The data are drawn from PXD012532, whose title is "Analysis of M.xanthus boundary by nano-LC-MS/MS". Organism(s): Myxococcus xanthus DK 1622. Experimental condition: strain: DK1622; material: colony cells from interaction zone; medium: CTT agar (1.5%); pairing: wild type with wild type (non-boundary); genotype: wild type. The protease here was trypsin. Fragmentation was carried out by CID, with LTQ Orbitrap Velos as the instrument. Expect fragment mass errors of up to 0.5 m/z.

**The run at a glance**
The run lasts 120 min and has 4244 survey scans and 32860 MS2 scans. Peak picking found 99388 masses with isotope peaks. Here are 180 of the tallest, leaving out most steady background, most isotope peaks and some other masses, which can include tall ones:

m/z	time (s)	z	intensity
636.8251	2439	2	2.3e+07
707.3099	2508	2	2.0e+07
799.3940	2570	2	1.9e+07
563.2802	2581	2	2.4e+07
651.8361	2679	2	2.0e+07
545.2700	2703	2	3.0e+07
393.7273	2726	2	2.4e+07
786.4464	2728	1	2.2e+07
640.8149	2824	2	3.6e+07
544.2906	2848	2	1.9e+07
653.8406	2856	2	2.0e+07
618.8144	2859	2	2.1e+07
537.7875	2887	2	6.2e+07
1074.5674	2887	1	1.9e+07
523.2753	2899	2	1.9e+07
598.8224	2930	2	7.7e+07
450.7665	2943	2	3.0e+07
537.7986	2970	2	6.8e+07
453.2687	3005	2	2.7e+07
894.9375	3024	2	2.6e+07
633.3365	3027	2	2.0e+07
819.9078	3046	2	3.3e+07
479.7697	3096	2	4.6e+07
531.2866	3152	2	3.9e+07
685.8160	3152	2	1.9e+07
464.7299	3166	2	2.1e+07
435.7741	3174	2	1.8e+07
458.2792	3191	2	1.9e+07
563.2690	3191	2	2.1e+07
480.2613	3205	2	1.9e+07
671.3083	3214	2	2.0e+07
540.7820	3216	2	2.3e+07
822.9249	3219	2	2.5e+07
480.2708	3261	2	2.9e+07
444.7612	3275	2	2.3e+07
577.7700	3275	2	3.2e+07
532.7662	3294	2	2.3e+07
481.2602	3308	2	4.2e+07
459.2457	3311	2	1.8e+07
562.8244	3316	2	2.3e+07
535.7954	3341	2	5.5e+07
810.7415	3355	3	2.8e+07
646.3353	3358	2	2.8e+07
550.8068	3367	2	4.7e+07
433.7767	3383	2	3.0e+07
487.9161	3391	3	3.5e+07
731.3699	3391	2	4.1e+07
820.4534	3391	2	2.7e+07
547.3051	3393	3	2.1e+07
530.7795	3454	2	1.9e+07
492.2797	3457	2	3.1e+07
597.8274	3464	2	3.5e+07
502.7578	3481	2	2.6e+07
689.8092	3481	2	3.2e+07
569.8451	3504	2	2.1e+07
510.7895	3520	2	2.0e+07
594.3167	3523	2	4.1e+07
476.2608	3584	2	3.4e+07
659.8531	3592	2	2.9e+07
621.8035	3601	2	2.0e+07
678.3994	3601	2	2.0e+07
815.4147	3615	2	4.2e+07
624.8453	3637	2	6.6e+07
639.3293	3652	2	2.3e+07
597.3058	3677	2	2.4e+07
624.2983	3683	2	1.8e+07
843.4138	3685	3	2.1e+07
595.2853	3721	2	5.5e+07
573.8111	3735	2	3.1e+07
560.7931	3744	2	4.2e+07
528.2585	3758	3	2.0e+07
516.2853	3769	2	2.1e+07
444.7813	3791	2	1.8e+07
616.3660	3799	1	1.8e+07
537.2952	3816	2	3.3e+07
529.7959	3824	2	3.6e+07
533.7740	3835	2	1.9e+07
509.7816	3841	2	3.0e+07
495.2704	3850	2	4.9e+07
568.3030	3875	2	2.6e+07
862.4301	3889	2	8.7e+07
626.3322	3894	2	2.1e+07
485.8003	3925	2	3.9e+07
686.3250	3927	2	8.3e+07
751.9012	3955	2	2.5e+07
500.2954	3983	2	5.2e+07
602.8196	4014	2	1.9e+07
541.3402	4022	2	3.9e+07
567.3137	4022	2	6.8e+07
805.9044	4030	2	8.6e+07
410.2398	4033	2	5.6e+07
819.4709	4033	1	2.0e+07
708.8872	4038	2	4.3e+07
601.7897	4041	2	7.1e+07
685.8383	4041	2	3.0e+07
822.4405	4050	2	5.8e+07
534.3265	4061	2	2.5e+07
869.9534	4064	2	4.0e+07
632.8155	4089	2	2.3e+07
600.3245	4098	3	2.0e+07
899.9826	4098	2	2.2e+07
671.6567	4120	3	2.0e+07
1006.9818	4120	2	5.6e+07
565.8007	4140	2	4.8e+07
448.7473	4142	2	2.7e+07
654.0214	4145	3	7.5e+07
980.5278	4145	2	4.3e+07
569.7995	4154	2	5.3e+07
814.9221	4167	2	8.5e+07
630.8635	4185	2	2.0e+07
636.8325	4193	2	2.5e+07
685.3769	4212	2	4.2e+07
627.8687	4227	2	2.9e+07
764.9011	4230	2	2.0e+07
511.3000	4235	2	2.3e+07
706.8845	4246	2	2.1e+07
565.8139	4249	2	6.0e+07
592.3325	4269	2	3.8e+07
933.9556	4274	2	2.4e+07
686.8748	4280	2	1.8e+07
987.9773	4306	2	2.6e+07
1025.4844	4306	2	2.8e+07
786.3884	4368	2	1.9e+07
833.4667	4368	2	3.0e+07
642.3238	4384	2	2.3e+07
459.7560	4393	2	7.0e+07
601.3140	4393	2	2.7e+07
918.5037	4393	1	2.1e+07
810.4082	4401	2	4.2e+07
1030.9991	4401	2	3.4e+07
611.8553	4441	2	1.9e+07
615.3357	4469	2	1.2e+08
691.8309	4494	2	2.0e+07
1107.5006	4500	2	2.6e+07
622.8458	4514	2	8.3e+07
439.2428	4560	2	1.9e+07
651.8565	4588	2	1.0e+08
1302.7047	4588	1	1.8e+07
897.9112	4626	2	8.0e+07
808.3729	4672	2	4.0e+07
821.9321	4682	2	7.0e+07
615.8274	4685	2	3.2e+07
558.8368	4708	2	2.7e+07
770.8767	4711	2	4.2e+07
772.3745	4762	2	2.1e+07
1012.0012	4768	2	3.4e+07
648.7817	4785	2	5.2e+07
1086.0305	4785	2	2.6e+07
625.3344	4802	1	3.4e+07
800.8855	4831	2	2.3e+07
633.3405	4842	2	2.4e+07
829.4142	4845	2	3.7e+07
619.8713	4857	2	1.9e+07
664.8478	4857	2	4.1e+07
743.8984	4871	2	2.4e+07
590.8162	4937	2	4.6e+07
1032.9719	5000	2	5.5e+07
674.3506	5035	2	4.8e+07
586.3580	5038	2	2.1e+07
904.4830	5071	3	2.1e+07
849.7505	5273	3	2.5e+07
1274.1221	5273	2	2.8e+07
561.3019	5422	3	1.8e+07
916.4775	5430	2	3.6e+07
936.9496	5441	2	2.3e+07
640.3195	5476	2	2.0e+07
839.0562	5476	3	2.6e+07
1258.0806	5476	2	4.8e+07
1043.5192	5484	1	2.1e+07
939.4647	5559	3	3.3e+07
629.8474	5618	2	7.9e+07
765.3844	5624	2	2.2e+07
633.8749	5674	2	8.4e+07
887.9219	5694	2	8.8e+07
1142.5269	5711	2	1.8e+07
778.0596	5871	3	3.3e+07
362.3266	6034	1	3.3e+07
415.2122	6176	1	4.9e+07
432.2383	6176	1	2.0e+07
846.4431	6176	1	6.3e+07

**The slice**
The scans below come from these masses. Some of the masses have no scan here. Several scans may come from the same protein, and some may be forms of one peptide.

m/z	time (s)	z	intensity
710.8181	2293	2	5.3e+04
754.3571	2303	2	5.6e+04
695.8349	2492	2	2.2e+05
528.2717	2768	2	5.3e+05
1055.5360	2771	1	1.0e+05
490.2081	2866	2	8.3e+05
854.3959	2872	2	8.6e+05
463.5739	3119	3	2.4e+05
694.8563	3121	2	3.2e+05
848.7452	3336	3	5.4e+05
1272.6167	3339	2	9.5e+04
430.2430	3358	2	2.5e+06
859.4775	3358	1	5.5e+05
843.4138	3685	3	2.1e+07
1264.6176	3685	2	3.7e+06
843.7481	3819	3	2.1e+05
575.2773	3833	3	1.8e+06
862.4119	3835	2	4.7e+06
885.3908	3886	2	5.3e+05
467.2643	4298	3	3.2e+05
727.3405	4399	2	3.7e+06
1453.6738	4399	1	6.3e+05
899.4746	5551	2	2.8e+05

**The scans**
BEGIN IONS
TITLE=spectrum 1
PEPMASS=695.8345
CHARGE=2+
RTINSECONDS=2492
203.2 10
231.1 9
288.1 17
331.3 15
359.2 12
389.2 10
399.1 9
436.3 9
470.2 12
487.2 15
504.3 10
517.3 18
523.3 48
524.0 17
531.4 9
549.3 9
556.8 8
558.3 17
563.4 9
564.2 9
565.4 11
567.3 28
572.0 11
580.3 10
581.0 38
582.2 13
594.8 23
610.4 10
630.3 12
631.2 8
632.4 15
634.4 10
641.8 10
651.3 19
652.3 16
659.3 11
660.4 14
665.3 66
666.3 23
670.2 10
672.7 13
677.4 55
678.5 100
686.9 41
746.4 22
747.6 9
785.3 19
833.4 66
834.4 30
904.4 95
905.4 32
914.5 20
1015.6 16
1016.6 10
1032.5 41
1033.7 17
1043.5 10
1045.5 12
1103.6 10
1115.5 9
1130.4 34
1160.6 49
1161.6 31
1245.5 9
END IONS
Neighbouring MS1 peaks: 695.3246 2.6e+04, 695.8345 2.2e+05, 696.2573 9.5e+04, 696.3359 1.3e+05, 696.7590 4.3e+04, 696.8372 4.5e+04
Matched peaks:
y3+ 389.2
y4+ 517.3
y5+ 632.4
y6+ 746.4
y7+ 833.4
y8+ 904.4
y9+ 1032.5
y10+ 1103.6
y11+ 1160.6
y11++ 581.0
y12++ 630.3
b2+ 231.1
b3+ 288.1
b4+ 359.2
b5+ 487.2
b6+ 558.3
b11+ 1115.5
b5-NH3+ 470.2
a2+ 203.2
precursor-H2O++ 686.9
y6+ M+1 747.6
y7+ M+1 834.4
y8+ M+1 905.4
y9+ M+1 1033.7
y11+ M+1 1161.6
Candidate peptides:
1. MVGAQASNDQLEK - firm
From: Aldehyde dehydrogenase family protein (MXAN_5040, Q1D2C8)

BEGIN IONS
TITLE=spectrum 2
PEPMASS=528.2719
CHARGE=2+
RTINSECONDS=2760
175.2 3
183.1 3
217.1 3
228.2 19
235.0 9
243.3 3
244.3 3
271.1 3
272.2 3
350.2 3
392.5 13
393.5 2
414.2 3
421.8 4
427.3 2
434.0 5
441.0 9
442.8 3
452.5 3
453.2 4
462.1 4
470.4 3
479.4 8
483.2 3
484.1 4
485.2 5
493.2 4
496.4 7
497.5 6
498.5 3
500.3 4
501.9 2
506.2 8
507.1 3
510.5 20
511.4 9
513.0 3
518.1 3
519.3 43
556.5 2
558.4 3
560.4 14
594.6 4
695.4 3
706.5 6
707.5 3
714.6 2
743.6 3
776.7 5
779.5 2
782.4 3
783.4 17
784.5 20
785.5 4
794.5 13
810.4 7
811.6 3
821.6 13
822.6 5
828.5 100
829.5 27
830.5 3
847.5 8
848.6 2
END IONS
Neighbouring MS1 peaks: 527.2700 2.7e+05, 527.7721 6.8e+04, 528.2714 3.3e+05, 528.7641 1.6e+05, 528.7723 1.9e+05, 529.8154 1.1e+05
Matched peaks:
y2+ 235.0
y3+ 350.2
y5+ 560.4
y8+ 828.5
b2+ 228.2
b5+ 496.4
b7+ 706.5
b8+ 821.6
y8-H2O+ 810.4
precursor-H2O++ 519.3
b7+ M+1 707.5
y8-H2O+ M+1 811.6
b8+ M+1 822.6
y8+ M+1 829.5
Candidate peptides:
1. VKPGNPLDTD - firm
From: Aldehyde dehydrogenase family protein (MXAN_5040, Q1D2C8)

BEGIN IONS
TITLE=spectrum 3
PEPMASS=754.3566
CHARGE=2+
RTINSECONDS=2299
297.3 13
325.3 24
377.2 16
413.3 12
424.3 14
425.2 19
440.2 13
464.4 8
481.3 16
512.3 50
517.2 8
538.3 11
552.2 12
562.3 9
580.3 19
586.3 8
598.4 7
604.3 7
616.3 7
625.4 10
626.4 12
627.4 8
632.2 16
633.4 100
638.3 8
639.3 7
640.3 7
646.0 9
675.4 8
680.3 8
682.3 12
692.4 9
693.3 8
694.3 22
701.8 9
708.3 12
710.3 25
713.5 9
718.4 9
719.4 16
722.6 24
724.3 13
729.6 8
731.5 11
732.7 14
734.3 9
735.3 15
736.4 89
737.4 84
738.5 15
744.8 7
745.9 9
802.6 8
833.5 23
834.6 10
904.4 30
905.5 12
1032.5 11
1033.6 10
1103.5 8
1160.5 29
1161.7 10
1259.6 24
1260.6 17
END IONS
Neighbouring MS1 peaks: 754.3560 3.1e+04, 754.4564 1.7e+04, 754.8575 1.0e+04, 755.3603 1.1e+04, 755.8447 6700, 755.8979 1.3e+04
Relative to scan 1, the neutral mass is about 117.04 Da heavier. The peaks in common include scan 1's y4+, y5+, y8+, y9+, y10+ and y11+. Moved by the same mass: scan 1's b5+ to 604.3 (b6+ here), b6+ to 675.4 (b7+ here).
Matched peaks:
y4+ 517.2
y5+ 632.2
y8+ 904.4
y9+ 1032.5
y10+ 1103.5
y10++ 552.2
y11+ 1160.5
y12+ 1259.6
b6+ 604.3
b7+ 675.4
b6-H2O+ 586.3
a4+ 377.2
a8+ 734.3
y8+ M+1 905.5
y11+ M+1 1161.7
y12+ M+1 1260.6
Candidate peptides:
1. TM(+15.99)VGAQASNDQLEK - firm
From: Aldehyde dehydrogenase family protein (MXAN_5040, Q1D2C8)

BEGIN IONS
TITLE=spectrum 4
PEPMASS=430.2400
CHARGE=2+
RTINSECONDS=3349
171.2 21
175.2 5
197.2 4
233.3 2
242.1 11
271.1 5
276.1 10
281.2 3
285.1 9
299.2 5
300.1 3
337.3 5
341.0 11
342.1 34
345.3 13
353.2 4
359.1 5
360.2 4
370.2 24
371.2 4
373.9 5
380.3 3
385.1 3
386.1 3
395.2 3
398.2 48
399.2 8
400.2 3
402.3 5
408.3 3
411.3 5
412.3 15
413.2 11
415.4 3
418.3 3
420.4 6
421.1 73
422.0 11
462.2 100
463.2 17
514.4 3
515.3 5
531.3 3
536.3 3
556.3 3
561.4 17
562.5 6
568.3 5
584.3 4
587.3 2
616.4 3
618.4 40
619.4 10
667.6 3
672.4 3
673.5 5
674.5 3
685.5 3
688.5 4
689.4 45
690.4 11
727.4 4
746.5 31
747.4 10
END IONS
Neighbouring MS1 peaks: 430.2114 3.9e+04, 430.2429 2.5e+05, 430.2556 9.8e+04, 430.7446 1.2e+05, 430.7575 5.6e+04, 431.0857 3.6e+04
Matched peaks:
y1+ 175.2
y2+ 276.1
y3+ 462.2
y4+ 561.4
y5+ 618.4
y6+ 689.4
y6++ 345.3
y7+ 746.5
b2+ 171.2
b3+ 242.1
b4+ 299.2
b5+ 398.2
b6+ 584.3
b7+ 685.5
y6-NH3+ 672.4
b5-H2O+ 380.3
a5+ 370.2
a6+ 556.3
precursor-H2O++ 421.1
b5+ M+1 399.2
y3+ M+1 463.2
y4+ M+1 562.5
y5+ M+1 619.4
y6+ M+1 690.4
y7+ M+1 747.4
Candidate peptides:
1. LGAGVWTR - firm
From: Aldehyde dehydrogenase family protein (MXAN_5040, Q1D2C8)

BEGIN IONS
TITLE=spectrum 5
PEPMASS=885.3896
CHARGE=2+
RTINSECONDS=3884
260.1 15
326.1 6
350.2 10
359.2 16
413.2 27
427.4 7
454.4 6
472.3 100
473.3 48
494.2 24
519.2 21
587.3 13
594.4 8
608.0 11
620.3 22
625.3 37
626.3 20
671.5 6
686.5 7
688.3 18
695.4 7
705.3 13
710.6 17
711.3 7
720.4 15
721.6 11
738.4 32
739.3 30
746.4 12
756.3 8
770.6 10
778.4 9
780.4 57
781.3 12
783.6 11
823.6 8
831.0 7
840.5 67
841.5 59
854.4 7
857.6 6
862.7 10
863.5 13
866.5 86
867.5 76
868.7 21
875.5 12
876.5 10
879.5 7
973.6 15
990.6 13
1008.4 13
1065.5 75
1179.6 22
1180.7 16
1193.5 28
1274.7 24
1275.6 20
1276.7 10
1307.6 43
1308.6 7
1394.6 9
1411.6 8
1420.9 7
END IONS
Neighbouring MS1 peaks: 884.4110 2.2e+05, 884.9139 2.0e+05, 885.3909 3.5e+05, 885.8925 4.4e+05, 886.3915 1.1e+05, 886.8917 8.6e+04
Matched peaks:
y3+ 359.2
y4+ 519.2
y5+ 620.3
y6+ 780.4
y7+ 879.5
y8+ 1008.4
y9+ 1065.5
y10+ 1193.5
y11+ 1307.6
y12+ 1420.9
y12++ 711.3
y13++ 746.4
b3+ 350.2
b6+ 705.3
b9+ 990.6
b12+ 1411.6
b6-NH3+ 688.3
b9-NH3+ 973.6
b12-NH3+ 1394.6
y6+ M+1 781.3
y11+ M+1 1308.6
Candidate peptides:
1. MFALNQGEVC(+57.02)TC(+57.02)PSR - firm
From: Aldehyde dehydrogenase family protein (MXAN_5040, Q1D2C8)

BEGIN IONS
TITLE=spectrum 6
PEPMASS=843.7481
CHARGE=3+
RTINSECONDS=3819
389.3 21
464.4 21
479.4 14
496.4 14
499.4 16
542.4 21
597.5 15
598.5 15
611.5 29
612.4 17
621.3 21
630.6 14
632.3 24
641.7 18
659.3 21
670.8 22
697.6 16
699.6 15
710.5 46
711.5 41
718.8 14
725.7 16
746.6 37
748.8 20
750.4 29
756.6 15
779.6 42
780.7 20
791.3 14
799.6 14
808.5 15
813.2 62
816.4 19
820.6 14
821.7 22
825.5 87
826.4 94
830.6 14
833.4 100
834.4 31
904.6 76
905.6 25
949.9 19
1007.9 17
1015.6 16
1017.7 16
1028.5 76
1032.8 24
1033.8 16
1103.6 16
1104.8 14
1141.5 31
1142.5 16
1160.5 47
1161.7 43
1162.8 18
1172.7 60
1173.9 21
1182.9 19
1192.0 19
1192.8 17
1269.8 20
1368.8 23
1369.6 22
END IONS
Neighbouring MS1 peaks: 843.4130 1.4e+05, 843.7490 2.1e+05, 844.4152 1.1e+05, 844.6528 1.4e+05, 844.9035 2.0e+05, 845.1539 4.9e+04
Matched peaks:
y3+ 389.3
y5+ 632.3
y7+ 833.4
y8+ 904.6
y9+ 1032.8
y10+ 1103.6
y11+ 1160.5
y12++ 630.6
b5+ 496.4
b8+ 821.7
b12+ 1269.8
b13+ 1368.8
b16++ 813.2
b23++ 1192.0
y4-H2O+ 499.4
y9-NH3+ 1015.6
b5-NH3+ 479.4
b23-H2O++ 1182.9
y6+ or y14++ 746.6
y7+ M+1 834.4
y8+ M+1 905.6
y9+ M+1 1033.8
b13+ M+1 1369.6
Candidate peptides:
1. VKPGNPLDTDTMVGAQASNDQLEK via the M+1 peak - good
From: Aldehyde dehydrogenase family protein (MXAN_5040, Q1D2C8)

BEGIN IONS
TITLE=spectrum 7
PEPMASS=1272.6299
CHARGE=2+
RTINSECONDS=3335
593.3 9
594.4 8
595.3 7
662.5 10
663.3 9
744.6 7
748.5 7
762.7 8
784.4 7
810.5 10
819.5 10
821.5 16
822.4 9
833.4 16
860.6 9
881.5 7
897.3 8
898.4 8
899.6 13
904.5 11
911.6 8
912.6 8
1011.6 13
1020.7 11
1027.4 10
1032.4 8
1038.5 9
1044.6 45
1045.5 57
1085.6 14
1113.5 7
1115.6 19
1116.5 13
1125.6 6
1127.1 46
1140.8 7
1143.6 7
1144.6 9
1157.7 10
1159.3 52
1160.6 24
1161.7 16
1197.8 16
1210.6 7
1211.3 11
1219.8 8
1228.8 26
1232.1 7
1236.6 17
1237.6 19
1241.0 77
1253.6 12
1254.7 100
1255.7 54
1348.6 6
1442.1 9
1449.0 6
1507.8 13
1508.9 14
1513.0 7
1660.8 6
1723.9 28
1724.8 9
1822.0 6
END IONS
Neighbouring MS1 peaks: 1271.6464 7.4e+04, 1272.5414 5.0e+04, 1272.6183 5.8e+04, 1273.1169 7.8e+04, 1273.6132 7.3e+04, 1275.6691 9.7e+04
Relative to scan 1, the neutral mass is about 1153.59 Da heavier. Recurring here: that scan's y7+, y9+ and y11+.
Matched peaks:
y7+ 833.4
y9+ 1032.4
y11+ 1160.6
y14+ 1507.8
y22++ 1159.3
b6+ 593.3
b8+ 821.5
y10-H2O+ 1085.6
y11-NH3+ 1143.6
b9-H2O+ or y8+ 904.5
b8+ M+1 822.4
y11+ M+1 1161.7
y14+ M+1 1508.9
Candidate peptides:
1. VKPGNPLDTDTM(+15.99)VGAQASNDQLEK - good
From: Aldehyde dehydrogenase family protein (MXAN_5040, Q1D2C8)

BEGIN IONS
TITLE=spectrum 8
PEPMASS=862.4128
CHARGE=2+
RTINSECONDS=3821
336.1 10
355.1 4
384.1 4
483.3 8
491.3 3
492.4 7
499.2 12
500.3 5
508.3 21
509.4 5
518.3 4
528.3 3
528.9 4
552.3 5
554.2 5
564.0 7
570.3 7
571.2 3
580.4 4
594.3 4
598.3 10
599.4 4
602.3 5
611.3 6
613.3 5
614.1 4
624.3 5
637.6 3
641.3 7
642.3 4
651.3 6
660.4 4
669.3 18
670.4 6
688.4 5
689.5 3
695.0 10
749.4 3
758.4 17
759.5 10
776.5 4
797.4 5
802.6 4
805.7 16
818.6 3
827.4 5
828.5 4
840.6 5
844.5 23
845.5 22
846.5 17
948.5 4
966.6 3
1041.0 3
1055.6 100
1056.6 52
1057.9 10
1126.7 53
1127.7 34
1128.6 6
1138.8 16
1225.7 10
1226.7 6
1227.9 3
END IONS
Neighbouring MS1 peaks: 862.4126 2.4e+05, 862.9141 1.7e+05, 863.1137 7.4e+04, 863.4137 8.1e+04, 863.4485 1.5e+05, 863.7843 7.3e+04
Matched peaks:
y4+ 483.3
y5+ 611.3
y6+ 758.4
y9+ 1055.6
y9++ 528.3
y10+ 1126.7
y11+ 1225.7
y11++ 613.3
y12++ 695.0
y13++ 776.5
b3+ 336.1
b4+ 499.2
b5+ 598.3
b6+ 669.3
b9+ 966.6
y5-NH3+ 594.3
b5-H2O+ 580.4
b6-H2O+ 651.3
b9-H2O+ 948.5
a5+ 570.3
a6+ 641.3
b4+ M+1 500.3
b5+ M+1 599.4
b6+ M+1 670.4
y6+ M+1 759.5
y9+ M+1 1056.6
y10+ M+1 1127.7
y11+ M+1 1226.7
Candidate peptides:
1. DGYYVAPTVFQGHNR - firm
From: Aldehyde dehydrogenase family protein (MXAN_5040, Q1D2C8)

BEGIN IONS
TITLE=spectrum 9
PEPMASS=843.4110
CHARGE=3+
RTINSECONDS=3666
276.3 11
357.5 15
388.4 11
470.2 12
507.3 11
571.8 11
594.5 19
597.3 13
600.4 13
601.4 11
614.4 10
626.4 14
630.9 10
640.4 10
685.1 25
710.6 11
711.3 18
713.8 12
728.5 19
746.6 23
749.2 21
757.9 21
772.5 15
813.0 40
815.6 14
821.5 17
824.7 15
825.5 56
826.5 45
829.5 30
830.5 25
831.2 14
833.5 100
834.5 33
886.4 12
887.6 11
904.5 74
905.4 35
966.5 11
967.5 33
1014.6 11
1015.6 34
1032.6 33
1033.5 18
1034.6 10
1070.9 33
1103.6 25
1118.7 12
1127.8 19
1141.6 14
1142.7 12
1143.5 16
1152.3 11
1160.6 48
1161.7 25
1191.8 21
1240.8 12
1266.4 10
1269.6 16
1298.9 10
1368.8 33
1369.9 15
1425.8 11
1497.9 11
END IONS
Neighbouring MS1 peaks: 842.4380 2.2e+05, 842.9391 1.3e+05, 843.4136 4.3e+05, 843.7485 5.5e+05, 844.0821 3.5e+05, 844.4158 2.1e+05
Relative to scan 7, this peptide measures about 16.03 Da lighter. The peaks in common include that scan's b8+, y7+, y9+ and y11+.
Matched peaks:
y2+ 276.3
y7+ 833.5
y8+ 904.5
y9+ 1032.6
y10+ 1103.6
y11+ 1160.6
b8+ 821.5
b12+ 1269.6
b13+ 1368.8
b13++ 685.1
b14+ 1425.8
b14++ 713.8
b15++ 749.2
b16++ 813.0
b21++ 1070.9
b23++ 1191.8
y5-H2O+ 614.4
y6-H2O+ 728.5
y9-H2O+ 1014.6
b12-H2O++ 626.4
y14++ or y6+ 746.6
y7+ M+1 834.5
y8+ M+1 905.4
y9+ M+1 1033.5
y11+ M+1 1161.7
b13+ M+1 1369.9
Candidate peptides:
1. VKPGNPLDTDTMVGAQASNDQLEK - good
From: Aldehyde dehydrogenase family protein (MXAN_5040, Q1D2C8)

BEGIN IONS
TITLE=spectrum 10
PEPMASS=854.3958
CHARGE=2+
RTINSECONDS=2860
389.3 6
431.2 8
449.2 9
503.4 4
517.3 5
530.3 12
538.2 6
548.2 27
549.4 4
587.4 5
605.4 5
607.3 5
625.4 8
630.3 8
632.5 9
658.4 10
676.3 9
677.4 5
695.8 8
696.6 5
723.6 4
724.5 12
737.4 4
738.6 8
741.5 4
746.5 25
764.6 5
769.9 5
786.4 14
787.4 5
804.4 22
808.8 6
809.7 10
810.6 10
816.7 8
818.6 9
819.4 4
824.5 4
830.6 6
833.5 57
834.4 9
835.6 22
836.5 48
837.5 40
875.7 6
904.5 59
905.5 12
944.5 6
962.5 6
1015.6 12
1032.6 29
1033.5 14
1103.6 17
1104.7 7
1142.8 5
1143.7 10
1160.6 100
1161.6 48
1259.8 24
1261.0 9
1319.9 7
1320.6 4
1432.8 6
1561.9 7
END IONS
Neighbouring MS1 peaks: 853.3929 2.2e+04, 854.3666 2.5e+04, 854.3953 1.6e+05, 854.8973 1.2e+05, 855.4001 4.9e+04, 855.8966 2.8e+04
Compared with scan 1, this peptide measures about 317.12 Da heavier. The peaks in common include scan 1's y5+, y6+, y7+, y8+, y9+, y10+, y11+ and y12++. Moved by the same mass: scan 1's b2+ to 548.2 (b5+ here), b3+ to 605.4 (b6+ here), b4+ to 676.3 (b7+ here), b5+ to 804.4 (b8+ here), b11+ to 1432.8 (b14+ here).
Matched peaks:
y3+ 389.3
y4+ 517.3
y5+ 632.5
y6+ 746.5
y7+ 833.5
y8+ 904.5
y9+ 1032.6
y10+ 1103.6
y11+ 1160.6
y12+ 1259.8
y12++ 630.3
y13++ 695.8
b4+ 449.2
b5+ 548.2
b6+ 605.4
b7+ 676.3
b8+ 804.4
b10+ 962.5
b14+ 1432.8
b15+ 1561.9
y9-NH3+ 1015.6
y11-H2O+ 1142.8
y11-NH3+ 1143.7
y14-H2O++ 737.4
b4-H2O+ 431.2
b5-H2O+ 530.3
b6-H2O+ 587.4
b7-H2O+ 658.4
b8-H2O+ 786.4
b10-H2O+ 944.5
b5+ M+1 549.4
b7+ M+1 677.4
y7+ M+1 834.4
y8+ M+1 905.5
y9+ M+1 1033.5
y10+ M+1 1104.7
y11+ M+1 1161.6
Candidate peptides:
1. TDTMVGAQASNDQLEK - firm
From: Aldehyde dehydrogenase family protein (MXAN_5040, Q1D2C8)

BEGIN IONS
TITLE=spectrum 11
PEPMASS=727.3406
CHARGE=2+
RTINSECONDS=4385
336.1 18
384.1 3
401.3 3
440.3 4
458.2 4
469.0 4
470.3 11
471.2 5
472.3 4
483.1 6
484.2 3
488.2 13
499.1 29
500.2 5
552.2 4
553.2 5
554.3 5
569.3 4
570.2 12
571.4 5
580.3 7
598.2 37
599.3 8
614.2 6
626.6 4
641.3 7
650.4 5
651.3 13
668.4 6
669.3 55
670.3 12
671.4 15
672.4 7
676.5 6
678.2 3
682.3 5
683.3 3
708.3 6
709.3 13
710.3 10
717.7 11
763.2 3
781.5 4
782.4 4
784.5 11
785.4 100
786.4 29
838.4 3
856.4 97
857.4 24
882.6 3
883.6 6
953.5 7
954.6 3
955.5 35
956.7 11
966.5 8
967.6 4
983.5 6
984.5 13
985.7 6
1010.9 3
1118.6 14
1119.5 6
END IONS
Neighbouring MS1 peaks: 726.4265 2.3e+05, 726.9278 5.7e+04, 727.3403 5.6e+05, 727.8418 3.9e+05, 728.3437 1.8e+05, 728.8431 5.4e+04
Relative to scan 8, the neutral mass is about 270.14 Da lighter. Recurring here: scan 8's b3+, b4+, b5+, b6+ and b9+. Shifted by that mass: that scan's y6+ to 488.2 (y4+ here), y9+ to 785.4 (y7+ here), y10+ to 856.4 (y8+ here), y11+ to 955.5 (y9+ here).
Matched peaks:
y4+ 488.2
y7+ 785.4
y8+ 856.4
y9+ 955.5
y10+ 1118.6
b3+ 336.1
b4+ 499.1
b5+ 598.2
b6+ 669.3
b9+ 966.5
y4-H2O+ 470.3
y5-H2O+ 569.3
y6-NH3+ 671.4
y8-H2O+ 838.4
b5-H2O+ 580.3
b6-H2O+ 651.3
a5+ or y5-NH3+ 570.2
b4+ M+1 500.2
b5+ M+1 599.3
b6+ M+1 670.3
y6-NH3+ M+1 672.4
y7+ M+1 786.4
y8+ M+1 857.4
y9+ M+1 956.7
b9+ M+1 967.6
y10+ M+1 1119.5
Candidate peptides:
1. DGYYVAPTVFQGH - firm
From: Aldehyde dehydrogenase family protein (MXAN_5040, Q1D2C8)

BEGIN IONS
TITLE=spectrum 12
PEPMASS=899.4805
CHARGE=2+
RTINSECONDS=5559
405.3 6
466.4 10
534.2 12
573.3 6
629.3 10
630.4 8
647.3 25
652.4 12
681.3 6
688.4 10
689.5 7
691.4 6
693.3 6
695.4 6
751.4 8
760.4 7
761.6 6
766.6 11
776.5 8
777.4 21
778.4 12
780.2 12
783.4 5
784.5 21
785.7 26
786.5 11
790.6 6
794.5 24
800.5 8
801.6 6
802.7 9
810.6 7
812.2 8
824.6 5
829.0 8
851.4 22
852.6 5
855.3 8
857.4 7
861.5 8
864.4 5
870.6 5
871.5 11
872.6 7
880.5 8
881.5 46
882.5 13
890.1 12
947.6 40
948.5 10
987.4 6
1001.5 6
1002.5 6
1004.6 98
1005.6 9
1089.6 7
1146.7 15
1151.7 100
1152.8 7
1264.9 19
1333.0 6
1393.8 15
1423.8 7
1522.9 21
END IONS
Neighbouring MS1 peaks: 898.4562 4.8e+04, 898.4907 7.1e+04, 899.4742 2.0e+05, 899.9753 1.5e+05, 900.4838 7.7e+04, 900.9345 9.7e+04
Matched peaks:
y4+ 466.4
y6+ 652.4
y7+ 751.4
y9+ 947.6
y10+ 1004.6
y11+ 1151.7
y12+ 1264.9
y13+ 1393.8
y14+ 1522.9
b3+ 405.3
b4+ 534.2
b5+ 647.3
b6+ 794.5
b7+ 851.4
b10+ 1146.7
b5-H2O+ 629.3
b6-H2O+ 776.5
b6-NH3+ 777.4
b6-NH3+ M+1 778.4
b7+ M+1 852.6
y10+ M+1 1005.6
y11+ M+1 1152.8
Candidate peptides:
1. FQEEIFGPVVSVATFK - firm
From: Aldehyde dehydrogenase family protein (MXAN_5040, Q1D2C8)

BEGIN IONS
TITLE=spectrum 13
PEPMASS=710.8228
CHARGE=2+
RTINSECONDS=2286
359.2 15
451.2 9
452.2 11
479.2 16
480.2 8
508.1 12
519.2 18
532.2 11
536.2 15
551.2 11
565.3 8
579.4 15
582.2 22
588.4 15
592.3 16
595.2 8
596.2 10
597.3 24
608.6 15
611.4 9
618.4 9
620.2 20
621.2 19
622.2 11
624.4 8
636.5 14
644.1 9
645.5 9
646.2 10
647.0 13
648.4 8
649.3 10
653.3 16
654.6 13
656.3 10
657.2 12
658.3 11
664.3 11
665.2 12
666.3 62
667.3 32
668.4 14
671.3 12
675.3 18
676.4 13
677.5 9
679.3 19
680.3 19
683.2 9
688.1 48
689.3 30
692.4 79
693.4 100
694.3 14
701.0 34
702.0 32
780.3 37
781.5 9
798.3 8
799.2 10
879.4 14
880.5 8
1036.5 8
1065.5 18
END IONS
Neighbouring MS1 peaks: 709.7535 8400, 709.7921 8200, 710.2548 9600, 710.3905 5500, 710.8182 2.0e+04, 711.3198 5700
Against scan 5, this peptide measures about 349.13 Da lighter. Shared peaks include scan 5's y3+, y4+, y5+, y6+, y7+ and y9+.
Matched peaks:
y3+ 359.2
y4+ 519.2
y5+ 620.2
y6+ 780.3
y7+ 879.4
y9+ 1065.5
y10++ 597.3
y7+ M+1 880.5
Candidate peptides:
1. LNQGEVC(+57.02)TC(+57.02)PSR - good
From: Aldehyde dehydrogenase family protein (MXAN_5040, Q1D2C8)

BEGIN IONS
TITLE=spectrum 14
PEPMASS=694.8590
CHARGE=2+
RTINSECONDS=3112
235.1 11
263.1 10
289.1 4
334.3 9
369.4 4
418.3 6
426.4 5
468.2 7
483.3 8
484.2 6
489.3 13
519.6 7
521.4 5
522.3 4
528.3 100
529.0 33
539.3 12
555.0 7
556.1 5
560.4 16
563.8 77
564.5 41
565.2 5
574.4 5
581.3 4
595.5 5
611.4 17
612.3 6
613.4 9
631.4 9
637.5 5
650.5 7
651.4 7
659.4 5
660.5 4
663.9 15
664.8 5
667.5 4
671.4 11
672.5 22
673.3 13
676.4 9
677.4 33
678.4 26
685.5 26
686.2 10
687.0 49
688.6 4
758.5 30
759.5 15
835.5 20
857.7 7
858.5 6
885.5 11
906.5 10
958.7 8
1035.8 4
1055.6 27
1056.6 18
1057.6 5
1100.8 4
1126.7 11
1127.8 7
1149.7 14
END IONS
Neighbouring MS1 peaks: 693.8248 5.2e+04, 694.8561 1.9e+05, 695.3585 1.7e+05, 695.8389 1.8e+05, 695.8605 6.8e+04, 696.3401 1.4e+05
Compared with scan 8, the neutral mass is about 335.11 Da lighter. The peaks in common include that scan's y4+, y5+, y6+, y9+, y9++ and y10+. Shifted by that mass: that scan's b5+ to 263.1 (b2+ here), b6+ to 334.3 (b3+ here), b9+ to 631.4 (b6+ here).
Matched peaks:
y2+ 289.1
y3+ 426.4
y4+ 483.3
y5+ 611.4
y6+ 758.5
y7+ 857.7
y8+ 958.7
y9+ 1055.6
y9++ 528.3
y10+ 1126.7
y10++ 563.8
b2+ 263.1
b3+ 334.3
b6+ 631.4
b8+ 906.5
b10+ 1100.8
a2+ 235.1
b6-H2O+ or y11++ 613.4
precursor-H2O++ 686.2
y5+ M+1 612.3
y6+ M+1 759.5
y9+ M+1 1056.6
y10+ M+1 1127.8
Candidate peptides:
1. YVAPTVFQGHNR - firm
From: Aldehyde dehydrogenase family protein (MXAN_5040, Q1D2C8)

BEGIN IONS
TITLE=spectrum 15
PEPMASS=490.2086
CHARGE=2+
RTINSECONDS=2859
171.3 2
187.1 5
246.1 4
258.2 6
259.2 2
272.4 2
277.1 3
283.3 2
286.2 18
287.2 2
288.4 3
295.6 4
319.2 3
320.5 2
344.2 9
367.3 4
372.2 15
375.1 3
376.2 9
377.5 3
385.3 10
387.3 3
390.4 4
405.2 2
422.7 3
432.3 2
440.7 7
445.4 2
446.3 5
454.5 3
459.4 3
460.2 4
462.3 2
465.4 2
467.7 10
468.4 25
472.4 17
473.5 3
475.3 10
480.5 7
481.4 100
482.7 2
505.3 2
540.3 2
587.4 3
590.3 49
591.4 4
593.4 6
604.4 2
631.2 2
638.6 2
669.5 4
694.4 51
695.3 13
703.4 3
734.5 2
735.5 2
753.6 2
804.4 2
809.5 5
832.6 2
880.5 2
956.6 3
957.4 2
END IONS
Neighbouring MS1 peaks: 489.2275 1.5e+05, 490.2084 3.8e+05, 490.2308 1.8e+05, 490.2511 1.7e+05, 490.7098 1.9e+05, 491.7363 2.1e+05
Matched peaks:
y2+ 319.2
y4+ 593.4
y5+ 694.4
y6+ 880.5
y6++ 440.7
b2+ 286.2
b3+ 387.3
a2+ 258.2
precursor-H2O++ 481.4
y5+ M+1 695.3
Candidate peptides:
1. VWTNC(+57.02)YH - fair
From: Aldehyde dehydrogenase family protein (MXAN_5040, Q1D2C8), if the peptide is right

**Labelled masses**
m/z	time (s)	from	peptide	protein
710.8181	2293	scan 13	LNQGEVC(+57.02)TC(+57.02)PSR	Aldehyde dehydrogenase family protein (Q1D2C8)
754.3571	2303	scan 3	TM(+15.99)VGAQASNDQLEK	Aldehyde dehydrogenase family protein (Q1D2C8)
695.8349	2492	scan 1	MVGAQASNDQLEK	Aldehyde dehydrogenase family protein (Q1D2C8)
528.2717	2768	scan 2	VKPGNPLDTD	Aldehyde dehydrogenase family protein (Q1D2C8)
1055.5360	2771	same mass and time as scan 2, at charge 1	VKPGNPLDTD	Aldehyde dehydrogenase family protein (Q1D2C8)
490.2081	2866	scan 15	VWTNC(+57.02)YH (uncertain)	Aldehyde dehydrogenase family protein (Q1D2C8), if the peptide is right
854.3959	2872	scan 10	TDTMVGAQASNDQLEK	Aldehyde dehydrogenase family protein (Q1D2C8)
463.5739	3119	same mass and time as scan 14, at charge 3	YVAPTVFQGHNR	Aldehyde dehydrogenase family protein (Q1D2C8)
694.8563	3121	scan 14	YVAPTVFQGHNR	Aldehyde dehydrogenase family protein (Q1D2C8)
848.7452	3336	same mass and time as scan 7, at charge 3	VKPGNPLDTDTM(+15.99)VGAQASNDQLEK	Aldehyde dehydrogenase family protein (Q1D2C8)
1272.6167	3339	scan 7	VKPGNPLDTDTM(+15.99)VGAQASNDQLEK	Aldehyde dehydrogenase family protein (Q1D2C8)
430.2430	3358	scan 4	LGAGVWTR	Aldehyde dehydrogenase family protein (Q1D2C8)
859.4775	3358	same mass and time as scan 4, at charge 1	LGAGVWTR	Aldehyde dehydrogenase family protein (Q1D2C8)
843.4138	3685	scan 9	VKPGNPLDTDTMVGAQASNDQLEK	Aldehyde dehydrogenase family protein (Q1D2C8)
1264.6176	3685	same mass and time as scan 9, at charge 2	VKPGNPLDTDTMVGAQASNDQLEK	Aldehyde dehydrogenase family protein (Q1D2C8)
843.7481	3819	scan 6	VKPGNPLDTDTMVGAQASNDQLEK via the M+1 peak	Aldehyde dehydrogenase family protein (Q1D2C8)
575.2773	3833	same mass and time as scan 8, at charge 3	DGYYVAPTVFQGHNR	Aldehyde dehydrogenase family protein (Q1D2C8)
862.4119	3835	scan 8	DGYYVAPTVFQGHNR	Aldehyde dehydrogenase family protein (Q1D2C8)
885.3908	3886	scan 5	MFALNQGEVC(+57.02)TC(+57.02)PSR	Aldehyde dehydrogenase family protein (Q1D2C8)
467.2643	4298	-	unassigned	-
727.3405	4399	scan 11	DGYYVAPTVFQGH	Aldehyde dehydrogenase family protein (Q1D2C8)
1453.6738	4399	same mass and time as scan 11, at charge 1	DGYYVAPTVFQGH	Aldehyde dehydrogenase family protein (Q1D2C8)
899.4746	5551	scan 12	FQEEIFGPVVSVATFK	Aldehyde dehydrogenase family protein (Q1D2C8)

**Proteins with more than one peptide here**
- Scans 1, 2, 3, 4, 5, 6, 7, 8, 9, 10, 11, 12, 13 and 14: 12 peptides of Aldehyde dehydrogenase family protein (MXAN_5040, Q1D2C8). These scans cover residues 292-306, 328-351, 381-395, 399-414 and 430-437 of its 506 residues. Scan 15 may belong here too.